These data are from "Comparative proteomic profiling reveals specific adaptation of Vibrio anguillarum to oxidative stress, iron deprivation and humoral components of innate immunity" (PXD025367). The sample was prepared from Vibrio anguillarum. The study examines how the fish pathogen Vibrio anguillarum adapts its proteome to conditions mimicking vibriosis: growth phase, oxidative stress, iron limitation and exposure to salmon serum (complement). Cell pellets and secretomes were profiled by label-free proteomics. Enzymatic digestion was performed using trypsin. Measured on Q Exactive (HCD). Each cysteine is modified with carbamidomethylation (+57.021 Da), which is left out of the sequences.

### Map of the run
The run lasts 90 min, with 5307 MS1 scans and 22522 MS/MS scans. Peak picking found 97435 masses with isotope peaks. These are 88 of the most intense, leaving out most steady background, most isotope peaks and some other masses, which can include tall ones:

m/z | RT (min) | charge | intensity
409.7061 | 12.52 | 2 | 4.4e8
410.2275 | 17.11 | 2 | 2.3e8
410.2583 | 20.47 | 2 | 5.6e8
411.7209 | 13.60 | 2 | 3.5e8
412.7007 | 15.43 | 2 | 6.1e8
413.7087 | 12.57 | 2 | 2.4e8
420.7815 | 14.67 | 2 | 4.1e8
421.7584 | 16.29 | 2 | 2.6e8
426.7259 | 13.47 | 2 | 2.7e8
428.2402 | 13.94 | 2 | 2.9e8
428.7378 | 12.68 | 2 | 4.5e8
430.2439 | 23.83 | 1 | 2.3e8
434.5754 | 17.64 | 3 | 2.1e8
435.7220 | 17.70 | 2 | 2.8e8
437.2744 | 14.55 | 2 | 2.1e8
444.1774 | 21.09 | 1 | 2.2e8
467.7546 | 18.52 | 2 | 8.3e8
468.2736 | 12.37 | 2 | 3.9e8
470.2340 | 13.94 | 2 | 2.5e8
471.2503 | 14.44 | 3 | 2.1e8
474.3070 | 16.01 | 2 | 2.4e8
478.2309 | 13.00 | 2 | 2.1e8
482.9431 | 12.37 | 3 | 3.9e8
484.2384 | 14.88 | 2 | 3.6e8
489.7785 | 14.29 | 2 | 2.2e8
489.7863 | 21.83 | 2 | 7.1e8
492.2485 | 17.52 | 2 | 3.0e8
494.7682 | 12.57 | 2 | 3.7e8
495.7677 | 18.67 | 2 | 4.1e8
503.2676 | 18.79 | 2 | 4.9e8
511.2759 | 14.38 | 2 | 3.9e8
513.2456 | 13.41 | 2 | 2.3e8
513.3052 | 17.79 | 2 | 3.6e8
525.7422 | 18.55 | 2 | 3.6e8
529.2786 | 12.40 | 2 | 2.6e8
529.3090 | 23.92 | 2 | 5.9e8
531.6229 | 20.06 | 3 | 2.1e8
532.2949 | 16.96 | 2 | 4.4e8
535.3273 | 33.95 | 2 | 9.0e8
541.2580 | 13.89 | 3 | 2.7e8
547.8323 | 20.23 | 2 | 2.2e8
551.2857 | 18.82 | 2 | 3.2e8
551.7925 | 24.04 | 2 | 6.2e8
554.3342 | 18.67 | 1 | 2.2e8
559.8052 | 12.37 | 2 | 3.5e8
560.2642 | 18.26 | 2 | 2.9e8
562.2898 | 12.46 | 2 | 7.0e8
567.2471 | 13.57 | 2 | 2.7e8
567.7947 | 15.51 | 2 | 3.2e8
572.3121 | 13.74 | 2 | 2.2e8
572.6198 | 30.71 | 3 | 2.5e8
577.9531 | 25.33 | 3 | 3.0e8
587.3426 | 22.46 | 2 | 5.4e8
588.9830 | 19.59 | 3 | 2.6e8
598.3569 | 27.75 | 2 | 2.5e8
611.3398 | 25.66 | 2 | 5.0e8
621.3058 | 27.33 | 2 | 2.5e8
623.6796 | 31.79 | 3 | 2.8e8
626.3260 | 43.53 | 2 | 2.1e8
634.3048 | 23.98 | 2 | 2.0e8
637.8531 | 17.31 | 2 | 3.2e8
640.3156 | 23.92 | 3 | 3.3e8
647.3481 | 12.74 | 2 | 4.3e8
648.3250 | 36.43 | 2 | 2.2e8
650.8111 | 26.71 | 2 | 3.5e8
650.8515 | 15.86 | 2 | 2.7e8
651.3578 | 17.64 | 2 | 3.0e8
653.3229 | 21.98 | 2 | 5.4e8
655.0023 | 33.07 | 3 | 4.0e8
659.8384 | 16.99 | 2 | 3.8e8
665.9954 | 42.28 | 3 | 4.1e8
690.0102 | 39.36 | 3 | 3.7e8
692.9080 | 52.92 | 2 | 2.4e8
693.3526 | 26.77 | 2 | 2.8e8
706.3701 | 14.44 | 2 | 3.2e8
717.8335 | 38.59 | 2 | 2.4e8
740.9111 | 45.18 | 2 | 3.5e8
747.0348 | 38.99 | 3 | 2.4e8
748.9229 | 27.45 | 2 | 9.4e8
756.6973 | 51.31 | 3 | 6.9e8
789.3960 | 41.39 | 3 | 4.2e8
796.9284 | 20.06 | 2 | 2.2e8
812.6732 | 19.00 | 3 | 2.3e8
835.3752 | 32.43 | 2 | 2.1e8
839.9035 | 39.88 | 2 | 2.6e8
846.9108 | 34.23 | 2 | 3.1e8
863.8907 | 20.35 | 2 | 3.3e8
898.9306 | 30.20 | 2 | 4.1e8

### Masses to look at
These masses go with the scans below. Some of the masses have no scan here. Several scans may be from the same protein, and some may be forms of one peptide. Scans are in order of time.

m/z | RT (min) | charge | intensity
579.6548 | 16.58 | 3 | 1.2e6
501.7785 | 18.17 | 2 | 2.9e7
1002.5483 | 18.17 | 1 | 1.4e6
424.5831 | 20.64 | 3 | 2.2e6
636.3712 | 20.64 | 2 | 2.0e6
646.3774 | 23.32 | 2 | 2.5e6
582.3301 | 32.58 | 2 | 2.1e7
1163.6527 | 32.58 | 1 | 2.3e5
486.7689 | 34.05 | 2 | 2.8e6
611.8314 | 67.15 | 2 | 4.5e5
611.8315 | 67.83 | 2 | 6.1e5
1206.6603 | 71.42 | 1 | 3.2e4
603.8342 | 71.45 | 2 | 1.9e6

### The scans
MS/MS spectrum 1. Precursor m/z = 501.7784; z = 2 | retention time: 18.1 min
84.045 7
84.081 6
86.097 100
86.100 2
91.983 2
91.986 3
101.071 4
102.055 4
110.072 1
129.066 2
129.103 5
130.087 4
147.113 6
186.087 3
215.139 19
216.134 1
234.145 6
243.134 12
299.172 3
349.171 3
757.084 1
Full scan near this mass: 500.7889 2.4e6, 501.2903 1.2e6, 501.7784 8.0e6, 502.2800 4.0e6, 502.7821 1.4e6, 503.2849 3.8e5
Assignment: IEIGQLDSK (0.98)
Marked peaks:
84.045 7 E-18 immonium
84.081 6 K-17 immonium
86.097 100 L/I immonium
86.100 2 n/a
91.983 2 n/a
91.986 3 n/a
101.071 4 Q immonium
102.055 4 E immonium
110.072 1 n/a
129.066 2 n/a
129.103 5 y1-18
130.087 4 y1-17
147.113 6 y1
186.087 3 int GQ
215.139 19 a2
216.134 1 y2-18
234.145 6 y2
243.134 12 b2
299.172 3 int IGQ
349.171 3 y3
757.084 1 n/a

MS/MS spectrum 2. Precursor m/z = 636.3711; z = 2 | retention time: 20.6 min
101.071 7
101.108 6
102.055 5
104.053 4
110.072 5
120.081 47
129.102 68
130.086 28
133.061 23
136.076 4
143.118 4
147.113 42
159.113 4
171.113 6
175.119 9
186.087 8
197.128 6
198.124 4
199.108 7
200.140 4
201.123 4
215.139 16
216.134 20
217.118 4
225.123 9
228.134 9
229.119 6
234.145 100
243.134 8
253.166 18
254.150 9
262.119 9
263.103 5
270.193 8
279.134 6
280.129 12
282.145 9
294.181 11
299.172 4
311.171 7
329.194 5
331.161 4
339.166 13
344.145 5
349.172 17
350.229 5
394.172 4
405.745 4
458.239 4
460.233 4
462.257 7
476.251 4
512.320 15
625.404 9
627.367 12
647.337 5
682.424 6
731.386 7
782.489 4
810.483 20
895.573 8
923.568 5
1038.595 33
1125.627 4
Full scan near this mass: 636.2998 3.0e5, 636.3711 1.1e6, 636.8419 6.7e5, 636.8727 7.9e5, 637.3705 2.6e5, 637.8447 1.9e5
Relative to scan 1, the neutral mass is about 269.19 Da heavier. Shared peaks include scan 1's y1, y2 and y3. Shifted by that mass: scan 1's b2 to 512.320 (b4 here).
Assignment: LRIEIGQLDSK (0.99)
Marked peaks:
101.071 7 Q immonium
101.108 6 K immonium
102.055 5 E immonium
104.053 4 n/a
110.072 5 n/a
120.081 47 n/a
129.102 68 y1-18
130.086 28 y1-17
133.061 23 n/a
136.076 4 n/a
143.118 4 int IG-28
147.113 42 y1
159.113 4 n/a
171.113 6 int IG
175.119 9 n/a
186.087 8 int GQ
197.128 6 n/a
198.124 4 n/a
199.108 7 n/a
200.140 4 n/a
201.123 4 int LD-28
215.139 16 int IE-28
216.134 20 y2-18
217.118 4 y2-17
225.123 9 int IE-18
228.134 9 n/a
229.119 6 int LD
234.145 100 y2
243.134 8 int IE
253.166 18 b2-17
254.150 9 n/a
262.119 9 n/a
263.103 5 n/a
270.193 8 b2
279.134 6 n/a
280.129 12 n/a
282.145 9 n/a
294.181 11 n/a
299.172 4 int IGQ
311.171 7 n/a
329.194 5 n/a
331.161 4 y3-18
339.166 13 n/a
344.145 5 n/a
349.172 17 y3
350.229 5 n/a
394.172 4 n/a
405.745 4 b7^2
458.239 4 n/a
460.233 4 n/a
462.257 7 y4
476.251 4 n/a
512.320 15 b4
625.404 9 b5
627.367 12 prec-18^2
647.337 5 y6
682.424 6 b6
731.386 7 n/a
782.489 4 a7
810.483 20 b7
895.573 8 a8
923.568 5 b8
1038.595 33 b9
1125.627 4 b10

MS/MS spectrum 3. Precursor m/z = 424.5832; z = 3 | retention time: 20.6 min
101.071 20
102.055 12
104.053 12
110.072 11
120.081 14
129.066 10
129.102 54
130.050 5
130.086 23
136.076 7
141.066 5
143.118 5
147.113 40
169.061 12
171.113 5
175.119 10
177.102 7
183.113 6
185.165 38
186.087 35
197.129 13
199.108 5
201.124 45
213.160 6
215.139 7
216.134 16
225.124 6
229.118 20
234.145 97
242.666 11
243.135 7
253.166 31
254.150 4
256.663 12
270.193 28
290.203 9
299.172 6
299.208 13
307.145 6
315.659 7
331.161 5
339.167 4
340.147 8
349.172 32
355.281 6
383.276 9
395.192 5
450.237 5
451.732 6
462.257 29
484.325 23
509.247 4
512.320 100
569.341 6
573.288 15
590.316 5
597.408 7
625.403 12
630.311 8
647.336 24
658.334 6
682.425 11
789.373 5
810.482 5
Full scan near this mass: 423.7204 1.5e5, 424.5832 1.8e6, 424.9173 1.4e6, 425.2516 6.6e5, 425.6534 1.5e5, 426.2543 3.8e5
The same neutral mass as scan 2, at another charge and at about the same time. Recurring here: scan 2's b5, b6, b7, y1, y2, y3, y4 and y6.
Assignment: LRIEIGQLDSK (0.99)
Marked peaks:
101.071 20 Q immonium
102.055 12 E immonium
104.053 12 n/a
110.072 11 n/a
120.081 14 n/a
129.066 10 n/a
129.102 54 y1-18
130.050 5 n/a
130.086 23 y1-17
136.076 7 n/a
141.066 5 n/a
143.118 5 int IG-28
147.113 40 y1
169.061 12 n/a
171.113 5 int IG
175.119 10 n/a
177.102 7 n/a
183.113 6 n/a
185.165 38 n/a
186.087 35 int GQ
197.129 13 n/a
199.108 5 n/a
201.124 45 int LD-28
213.160 6 n/a
215.139 7 int IE-28
216.134 16 y2-18
225.124 6 int IE-18
229.118 20 int LD
234.145 97 y2
242.666 11 n/a
243.135 7 int IE
253.166 31 b2-17
254.150 4 n/a
256.663 12 b4^2
270.193 28 b2
290.203 9 n/a
299.172 6 int IGQ
299.208 13 n/a
307.145 6 n/a
315.659 7 y6-17^2
331.161 5 y3-18
339.167 4 n/a
340.147 8 n/a
349.172 32 y3
355.281 6 a3
383.276 9 b3
395.192 5 n/a
450.237 5 n/a
451.732 6 n/a
462.257 29 y4
484.325 23 a4
509.247 4 n/a
512.320 100 b4
569.341 6 n/a
573.288 15 y5-17
590.316 5 y5
597.408 7 a5
625.403 12 b5
630.311 8 y6-17
647.336 24 y6
658.334 6 n/a
682.425 11 b6
789.373 5 n/a
810.482 5 b7

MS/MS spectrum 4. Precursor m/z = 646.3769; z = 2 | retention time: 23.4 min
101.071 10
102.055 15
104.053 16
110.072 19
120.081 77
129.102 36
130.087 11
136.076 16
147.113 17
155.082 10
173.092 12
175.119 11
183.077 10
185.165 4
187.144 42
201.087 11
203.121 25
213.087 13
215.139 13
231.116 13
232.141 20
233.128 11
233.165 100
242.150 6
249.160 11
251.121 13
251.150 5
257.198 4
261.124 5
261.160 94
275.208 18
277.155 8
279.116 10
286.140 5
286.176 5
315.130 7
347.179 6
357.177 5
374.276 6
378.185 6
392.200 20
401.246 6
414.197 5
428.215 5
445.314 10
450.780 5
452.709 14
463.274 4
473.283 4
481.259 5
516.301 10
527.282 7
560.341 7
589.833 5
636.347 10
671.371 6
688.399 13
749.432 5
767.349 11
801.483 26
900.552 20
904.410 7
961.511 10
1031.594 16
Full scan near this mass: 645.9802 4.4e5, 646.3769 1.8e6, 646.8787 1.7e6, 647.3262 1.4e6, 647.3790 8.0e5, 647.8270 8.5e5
Assignment: LFMVIQDAVKK (0.99)
Marked peaks:
101.071 10 Q immonium
102.055 15 n/a
104.053 16 M immonium
110.072 19 n/a
120.081 77 F immonium
129.102 36 y1-18
130.087 11 y1-17
136.076 16 n/a
147.113 17 y1
155.082 10 n/a
173.092 12 n/a
175.119 11 n/a
183.077 10 n/a
185.165 4 n/a
187.144 42 n/a
201.087 11 n/a
203.121 25 int MV-28
213.087 13 n/a
215.139 13 n/a
231.116 13 int MV
232.141 20 n/a
233.128 11 n/a
233.165 100 a2
242.150 6 int IQ
249.160 11 n/a
251.121 13 int FM-28
251.150 5 n/a
257.198 4 y2-18
261.124 5 n/a
261.160 94 b2
275.208 18 y2
277.155 8 n/a
279.116 10 int FM
286.140 5 int DAV
286.176 5 n/a
315.130 7 int QDA
347.179 6 n/a
357.177 5 int IQD
374.276 6 y3
378.185 6 int FMV
392.200 20 b3
401.246 6 y7^2
414.197 5 int QDAV
428.215 5 int IQDA
445.314 10 y4
450.780 5 y8^2
452.709 14 n/a
463.274 4 n/a
473.283 4 n/a
481.259 5 n/a
516.301 10 y9^2
527.282 7 n/a
560.341 7 y5
589.833 5 y10^2
636.347 10 n/a
671.371 6 y6-17
688.399 13 y6
749.432 5 n/a
767.349 11 n/a
801.483 26 y7
900.552 20 y8
904.410 7 n/a
961.511 10 n/a
1031.594 16 y9
Apparently also in the isolation window: EAEPDIYNAIR (2+, m/z 645.82): 175.119: y1, 201.087: b2, 473.283: y4, 636.347: y5, 749.432: y6, 961.511: y8

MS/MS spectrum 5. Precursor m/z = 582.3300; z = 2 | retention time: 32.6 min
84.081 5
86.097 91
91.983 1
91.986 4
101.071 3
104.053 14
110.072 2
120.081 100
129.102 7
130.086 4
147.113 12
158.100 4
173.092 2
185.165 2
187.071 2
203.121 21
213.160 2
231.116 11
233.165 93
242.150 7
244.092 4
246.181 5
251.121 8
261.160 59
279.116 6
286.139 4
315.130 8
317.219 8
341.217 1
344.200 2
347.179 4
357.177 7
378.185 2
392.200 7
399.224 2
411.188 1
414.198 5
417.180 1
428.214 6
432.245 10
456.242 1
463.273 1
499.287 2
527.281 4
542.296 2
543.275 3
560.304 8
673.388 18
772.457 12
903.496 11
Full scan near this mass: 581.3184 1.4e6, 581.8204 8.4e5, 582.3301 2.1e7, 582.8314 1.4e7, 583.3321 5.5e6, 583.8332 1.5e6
Compared with scan 4, this peptide measures about 128.09 Da lighter. Recurring here: that scan's b2, b3 and y1. Shifted by that mass: scan 4's y3 to 246.181 (y2 here), y4 to 317.219 (y3 here), y5 to 432.245 (y4 here), y6 to 560.304 (y5 here), y7 to 673.388 (y6 here).
Assignment: LFMVIQDAVK (0.99)
Marked peaks:
84.081 5 K-17 immonium
86.097 91 L/I immonium
91.983 1 n/a
91.986 4 n/a
101.071 3 Q immonium
104.053 14 M immonium
110.072 2 n/a
120.081 100 F immonium
129.102 7 y1-18
130.086 4 y1-17
147.113 12 y1
158.100 4 n/a
173.092 2 n/a
185.165 2 int VI-28
187.071 2 int DA
203.121 21 int MV-28
213.160 2 int VI
231.116 11 int MV
233.165 93 a2
242.150 7 int IQ
244.092 4 int QD
246.181 5 y2
251.121 8 int FM-28
261.160 59 b2
279.116 6 int FM
286.139 4 int DAV
315.130 8 int QDA
317.219 8 y3
341.217 1 int VIQ
344.200 2 int MVI
347.179 4 n/a
357.177 7 int IQD
378.185 2 int FMV
392.200 7 b3
399.224 2 n/a
411.188 1 n/a
414.198 5 int QDAV
417.180 1 n/a
428.214 6 int IQDA
432.245 10 y4
456.242 1 int VIQD
463.273 1 n/a
499.287 2 n/a
527.281 4 n/a
542.296 2 y5-18
543.275 3 y5-17
560.304 8 y5
673.388 18 y6
772.457 12 y7
903.496 11 y8

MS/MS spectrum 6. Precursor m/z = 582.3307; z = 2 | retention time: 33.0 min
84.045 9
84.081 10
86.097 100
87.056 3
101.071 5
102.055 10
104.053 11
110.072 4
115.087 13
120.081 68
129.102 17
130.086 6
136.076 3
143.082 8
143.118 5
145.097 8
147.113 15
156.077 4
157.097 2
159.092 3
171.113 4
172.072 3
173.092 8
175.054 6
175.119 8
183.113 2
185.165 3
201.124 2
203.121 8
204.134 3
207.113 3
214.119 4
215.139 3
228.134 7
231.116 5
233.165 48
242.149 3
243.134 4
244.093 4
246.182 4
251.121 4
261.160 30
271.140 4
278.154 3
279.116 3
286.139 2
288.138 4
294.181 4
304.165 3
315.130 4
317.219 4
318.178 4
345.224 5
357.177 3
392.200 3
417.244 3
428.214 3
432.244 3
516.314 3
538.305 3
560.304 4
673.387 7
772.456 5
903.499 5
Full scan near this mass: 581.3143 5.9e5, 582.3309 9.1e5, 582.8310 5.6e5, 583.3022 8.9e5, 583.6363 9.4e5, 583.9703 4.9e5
The same precursor as scan 5 and at about the same time. Shared peaks include that scan's y1, y2, y3, y4, y5, y6, y7 and y8.
Assignment: LFMVIQDAVK (0.99)
Marked peaks:
84.045 9 Q-17 immonium
84.081 10 K-17 immonium
86.097 100 L/I immonium
87.056 3 n/a
101.071 5 Q immonium
102.055 10 n/a
104.053 11 M immonium
110.072 4 n/a
115.087 13 n/a
120.081 68 F immonium
129.102 17 y1-18
130.086 6 y1-17
136.076 3 n/a
143.082 8 n/a
143.118 5 int AV-28
145.097 8 n/a
147.113 15 y1
156.077 4 n/a
157.097 2 n/a
159.092 3 n/a
171.113 4 int AV
172.072 3 n/a
173.092 8 n/a
175.054 6 n/a
175.119 8 n/a
183.113 2 n/a
185.165 3 n/a
201.124 2 n/a
203.121 8 int MV-28
204.134 3 n/a
207.113 3 n/a
214.119 4 n/a
215.139 3 n/a
228.134 7 n/a
231.116 5 int MV
233.165 48 a2
242.149 3 int IQ
243.134 4 n/a
244.093 4 int QD
246.182 4 y2
251.121 4 int FM-28
261.160 30 b2
271.140 4 n/a
278.154 3 n/a
279.116 3 int FM
286.139 2 int DAV
288.138 4 n/a
294.181 4 n/a
304.165 3 n/a
315.130 4 int QDA
317.219 4 y3
318.178 4 n/a
345.224 5 n/a
357.177 3 int IQD
392.200 3 b3
417.244 3 n/a
428.214 3 int IQDA
432.244 3 y4
516.314 3 n/a
538.305 3 n/a
560.304 4 y5
673.387 7 y6
772.456 5 y7
903.499 5 y8

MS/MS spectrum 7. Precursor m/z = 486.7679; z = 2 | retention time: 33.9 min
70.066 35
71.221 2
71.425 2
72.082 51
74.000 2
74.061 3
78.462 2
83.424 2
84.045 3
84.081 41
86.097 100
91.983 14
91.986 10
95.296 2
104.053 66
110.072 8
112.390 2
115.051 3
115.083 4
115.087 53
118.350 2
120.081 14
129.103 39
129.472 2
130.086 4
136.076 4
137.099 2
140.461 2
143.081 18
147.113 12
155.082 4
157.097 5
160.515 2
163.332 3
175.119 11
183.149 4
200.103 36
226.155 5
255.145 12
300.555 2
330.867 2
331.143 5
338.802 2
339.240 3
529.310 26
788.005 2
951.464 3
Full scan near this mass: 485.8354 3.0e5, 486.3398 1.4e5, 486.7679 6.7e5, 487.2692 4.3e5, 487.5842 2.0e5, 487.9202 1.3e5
Assignment: no confident match

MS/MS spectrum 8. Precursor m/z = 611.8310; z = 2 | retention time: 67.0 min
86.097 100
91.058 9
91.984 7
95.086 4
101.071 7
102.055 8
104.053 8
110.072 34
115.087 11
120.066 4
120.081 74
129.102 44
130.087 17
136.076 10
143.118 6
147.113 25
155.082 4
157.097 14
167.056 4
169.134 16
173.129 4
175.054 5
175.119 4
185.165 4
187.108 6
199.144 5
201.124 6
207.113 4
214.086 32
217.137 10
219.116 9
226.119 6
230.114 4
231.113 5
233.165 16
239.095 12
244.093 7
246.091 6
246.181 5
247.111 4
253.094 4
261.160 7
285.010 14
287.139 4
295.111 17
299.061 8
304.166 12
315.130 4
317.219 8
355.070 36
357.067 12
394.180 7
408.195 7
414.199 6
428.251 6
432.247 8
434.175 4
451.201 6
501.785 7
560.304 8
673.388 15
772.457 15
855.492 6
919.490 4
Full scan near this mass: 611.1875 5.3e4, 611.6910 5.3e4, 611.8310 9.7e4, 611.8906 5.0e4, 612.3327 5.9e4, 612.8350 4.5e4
Compared with scan 6, this peptide measures about 59.00 Da heavier. Recurring here: scan 6's y1, y2, y3, y4, y5, y6 and y7. Moved by the same mass: scan 6's b3 to 451.201.
Assignment: [Carbamyl]-LFM[Oxidation]VIQDAVK (0.80) or something unlisted (0.20)
Marked peaks:
86.097 100 L/I immonium
91.058 9 n/a
91.984 7 n/a
95.086 4 n/a
101.071 7 Q immonium
102.055 8 n/a
104.053 8 M immonium
110.072 34 n/a
115.087 11 n/a
120.066 4 n/a
120.081 74 F immonium
129.102 44 a1
130.087 17 y1-17
136.076 10 n/a
143.118 6 n/a
147.113 25 y1
155.082 4 n/a
157.097 14 b1
167.056 4 n/a
169.134 16 n/a
173.129 4 n/a
175.054 5 n/a
175.119 4 n/a
185.165 4 n/a
187.108 6 n/a
199.144 5 n/a
201.124 6 n/a
207.113 4 n/a
214.086 32 n/a
217.137 10 n/a
219.116 9 int M[Oxidation]V-28
226.119 6 n/a
230.114 4 n/a
231.113 5 n/a
233.165 16 n/a
239.095 12 n/a
244.093 7 int QD
246.091 6 n/a
246.181 5 y2
247.111 4 int M[Oxidation]V
253.094 4 n/a
261.160 7 n/a
285.010 14 n/a
287.139 4 n/a
295.111 17 int FM[Oxidation]
299.061 8 n/a
304.166 12 b2
315.130 4 int QDA
317.219 8 y3
355.070 36 n/a
357.067 12 n/a
394.180 7 int FM[Oxidation]V
408.195 7 n/a
414.199 6 int QDAV
428.251 6 n/a
432.247 8 y4
434.175 4 n/a
451.201 6 b3
501.785 7 n/a
560.304 8 y5
673.388 15 y6
772.457 15 y7
855.492 6 y8-64
919.490 4 y8

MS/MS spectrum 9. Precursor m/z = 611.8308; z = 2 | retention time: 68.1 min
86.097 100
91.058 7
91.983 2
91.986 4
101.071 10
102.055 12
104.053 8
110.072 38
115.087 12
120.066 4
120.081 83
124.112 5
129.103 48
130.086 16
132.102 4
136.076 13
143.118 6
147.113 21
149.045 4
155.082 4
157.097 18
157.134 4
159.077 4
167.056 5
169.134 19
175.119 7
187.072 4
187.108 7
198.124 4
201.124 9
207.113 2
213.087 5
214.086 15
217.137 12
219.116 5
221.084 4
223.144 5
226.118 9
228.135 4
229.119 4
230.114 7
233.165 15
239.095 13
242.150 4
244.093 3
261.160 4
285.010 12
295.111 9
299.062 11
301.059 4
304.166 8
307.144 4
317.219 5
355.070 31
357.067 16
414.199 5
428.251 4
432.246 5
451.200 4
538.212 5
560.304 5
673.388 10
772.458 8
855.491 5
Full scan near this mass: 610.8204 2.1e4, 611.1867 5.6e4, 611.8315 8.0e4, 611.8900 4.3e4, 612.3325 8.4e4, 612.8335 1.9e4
Compared with scan 6, this peptide measures about 59.00 Da heavier. The peaks in common include that scan's y1, y3, y4, y5, y6 and y7. Moved by the same mass: scan 6's b3 to 451.200.
Assignment: [Carbamyl]-LFM[Oxidation]VIQDAVK (0.90)
Marked peaks:
86.097 100 L/I immonium
91.058 7 n/a
91.983 2 n/a
91.986 4 n/a
101.071 10 Q immonium
102.055 12 n/a
104.053 8 M immonium
110.072 38 n/a
115.087 12 n/a
120.066 4 n/a
120.081 83 F immonium
124.112 5 n/a
129.103 48 a1
130.086 16 y1-17
132.102 4 n/a
136.076 13 n/a
143.118 6 n/a
147.113 21 y1
149.045 4 n/a
155.082 4 n/a
157.097 18 b1
157.134 4 n/a
159.077 4 int DA-28
167.056 5 n/a
169.134 19 n/a
175.119 7 n/a
187.072 4 int DA
187.108 7 n/a
198.124 4 n/a
201.124 9 n/a
207.113 2 n/a
213.087 5 n/a
214.086 15 n/a
217.137 12 n/a
219.116 5 n/a
221.084 4 n/a
223.144 5 n/a
226.118 9 n/a
228.135 4 n/a
229.119 4 n/a
230.114 7 n/a
233.165 15 n/a
239.095 13 n/a
242.150 4 int IQ
244.093 3 int QD
261.160 4 n/a
285.010 12 n/a
295.111 9 int FM[Oxidation]
299.062 11 n/a
301.059 4 n/a
304.166 8 b2
307.144 4 n/a
317.219 5 y3
355.070 31 n/a
357.067 16 n/a
414.199 5 int QDAV
428.251 4 n/a
432.246 5 y4
451.200 4 b3
538.212 5 n/a
560.304 5 y5
673.388 10 y6
772.458 8 y7
855.491 5 y8-64

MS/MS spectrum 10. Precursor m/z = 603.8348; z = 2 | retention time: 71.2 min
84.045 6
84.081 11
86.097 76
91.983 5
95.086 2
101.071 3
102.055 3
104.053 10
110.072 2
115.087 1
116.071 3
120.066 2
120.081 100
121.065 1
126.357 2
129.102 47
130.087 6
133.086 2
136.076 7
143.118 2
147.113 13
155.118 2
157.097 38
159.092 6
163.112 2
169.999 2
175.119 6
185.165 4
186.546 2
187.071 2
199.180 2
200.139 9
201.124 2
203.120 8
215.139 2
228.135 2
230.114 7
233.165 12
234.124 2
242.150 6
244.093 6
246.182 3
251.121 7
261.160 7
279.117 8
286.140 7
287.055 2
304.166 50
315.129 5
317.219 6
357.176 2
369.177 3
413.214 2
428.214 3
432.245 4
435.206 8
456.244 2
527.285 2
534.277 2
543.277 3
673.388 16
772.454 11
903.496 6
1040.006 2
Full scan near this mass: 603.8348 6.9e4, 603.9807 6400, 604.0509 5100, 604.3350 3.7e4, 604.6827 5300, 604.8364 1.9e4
Relative to scan 9, the neutral mass is about 15.99 Da lighter. Recurring here: scan 9's b1, b2, y1, y3, y4, y6 and y7. Shifted by that mass: that scan's b3 to 435.206.
Assignment: [Carbamyl]-LFMVIQDAVK (0.90)
Marked peaks:
84.045 6 Q-17 immonium
84.081 11 K-17 immonium
86.097 76 L/I immonium
91.983 5 n/a
95.086 2 n/a
101.071 3 Q immonium
102.055 3 n/a
104.053 10 M immonium
110.072 2 n/a
115.087 1 n/a
116.071 3 n/a
120.066 2 n/a
120.081 100 F immonium
121.065 1 n/a
126.357 2 n/a
129.102 47 a1
130.087 6 y1-17
133.086 2 n/a
136.076 7 n/a
143.118 2 n/a
147.113 13 y1
155.118 2 n/a
157.097 38 b1
159.092 6 n/a
163.112 2 n/a
169.999 2 n/a
175.119 6 n/a
185.165 4 n/a
186.546 2 n/a
187.071 2 int DA
199.180 2 n/a
200.139 9 n/a
201.124 2 n/a
203.120 8 n/a
215.139 2 n/a
228.135 2 n/a
230.114 7 n/a
233.165 12 n/a
234.124 2 n/a
242.150 6 int IQ
244.093 6 int QD
246.182 3 y2
251.121 7 int FM-28
261.160 7 n/a
279.117 8 int FM
286.140 7 int DAV
287.055 2 n/a
304.166 50 b2
315.129 5 int QDA
317.219 6 y3
357.176 2 int IQD
369.177 3 n/a
413.214 2 n/a
428.214 3 int IQDA
432.245 4 y4
435.206 8 b3
456.244 2 int VIQD
527.285 2 n/a
534.277 2 b4
543.277 3 y5-17
673.388 16 y6
772.454 11 y7
903.496 6 y8
1040.006 2 n/a

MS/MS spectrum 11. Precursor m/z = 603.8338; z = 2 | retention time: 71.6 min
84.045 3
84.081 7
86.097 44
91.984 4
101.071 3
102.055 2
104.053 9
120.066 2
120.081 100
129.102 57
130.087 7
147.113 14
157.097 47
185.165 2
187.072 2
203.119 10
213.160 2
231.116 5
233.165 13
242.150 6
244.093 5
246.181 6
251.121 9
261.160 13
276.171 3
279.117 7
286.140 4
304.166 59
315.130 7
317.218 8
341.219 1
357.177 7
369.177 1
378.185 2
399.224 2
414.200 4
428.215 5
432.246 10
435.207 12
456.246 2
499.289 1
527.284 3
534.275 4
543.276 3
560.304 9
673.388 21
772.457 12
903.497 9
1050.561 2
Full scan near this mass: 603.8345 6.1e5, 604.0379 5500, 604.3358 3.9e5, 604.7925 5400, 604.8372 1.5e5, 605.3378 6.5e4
The same precursor as scan 10 and at about the same time. The peaks in common include scan 10's b4, y1, y2, y3, y4, y6, y7 and y8.
Assignment: [Carbamyl]-LFMVIQDAVK (0.90)
Marked peaks:
84.045 3 Q-17 immonium
84.081 7 K-17 immonium
86.097 44 L/I immonium
91.984 4 n/a
101.071 3 Q immonium
102.055 2 n/a
104.053 9 M immonium
120.066 2 n/a
120.081 100 F immonium
129.102 57 a1
130.087 7 y1-17
147.113 14 y1
157.097 47 b1
185.165 2 int VI-28
187.072 2 int DA
203.119 10 int MV-28
213.160 2 int VI
231.116 5 int MV
233.165 13 n/a
242.150 6 int IQ
244.093 5 int QD
246.181 6 y2
251.121 9 int FM-28
261.160 13 n/a
276.171 3 a2
279.117 7 int FM
286.140 4 int DAV
304.166 59 b2
315.130 7 int QDA
317.218 8 y3
341.219 1 int VIQ
357.177 7 int IQD
369.177 1 n/a
378.185 2 int FMV
399.224 2 n/a
414.200 4 int QDAV
428.215 5 int IQDA
432.246 10 y4
435.207 12 b3
456.246 2 int VIQD
499.289 1 n/a
527.284 3 n/a
534.275 4 b4
543.276 3 y5-17
560.304 9 y5
673.388 21 y6
772.457 12 y7
903.497 9 y8
1050.561 2 y9

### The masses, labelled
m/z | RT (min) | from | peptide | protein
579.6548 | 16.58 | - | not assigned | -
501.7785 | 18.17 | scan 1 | IEIGQLDSK | Chaperone protein skp (A0A191W5R4)
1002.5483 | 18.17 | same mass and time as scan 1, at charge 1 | IEIGQLDSK | Chaperone protein skp (A0A191W5R4)
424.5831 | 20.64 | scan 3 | LRIEIGQLDSK | Chaperone protein skp (A0A191W5R4)
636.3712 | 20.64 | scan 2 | LRIEIGQLDSK | Chaperone protein skp (A0A191W5R4)
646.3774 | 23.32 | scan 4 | LFMVIQDAVKK | Chaperone protein skp (A0A191W5R4)
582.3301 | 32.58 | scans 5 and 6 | LFMVIQDAVK | Chaperone protein skp (A0A191W5R4)
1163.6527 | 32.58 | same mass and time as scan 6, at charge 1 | LFMVIQDAVK | Chaperone protein skp (A0A191W5R4)
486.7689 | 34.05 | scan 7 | not assigned | -
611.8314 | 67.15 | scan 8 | [Carbamyl]-LFM[Oxidation]VIQDAVK (uncertain) | Chaperone protein skp (A0A191W5R4), if the peptide is right
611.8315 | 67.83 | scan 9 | [Carbamyl]-LFM[Oxidation]VIQDAVK | Chaperone protein skp (A0A191W5R4)
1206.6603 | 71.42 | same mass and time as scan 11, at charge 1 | [Carbamyl]-LFMVIQDAVK | Chaperone protein skp (A0A191W5R4)
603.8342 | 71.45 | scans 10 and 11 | [Carbamyl]-LFMVIQDAVK | Chaperone protein skp (A0A191W5R4)

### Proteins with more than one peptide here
- Scans 1, 2, 3, 4, 5, 6, 9, 10 and 11: 4 peptides of Chaperone protein skp (DYL72_03955, A0A191W5R4). These scans cover residues 92-102 and 125-135 of its 169 residues. Scan 8 may belong here too.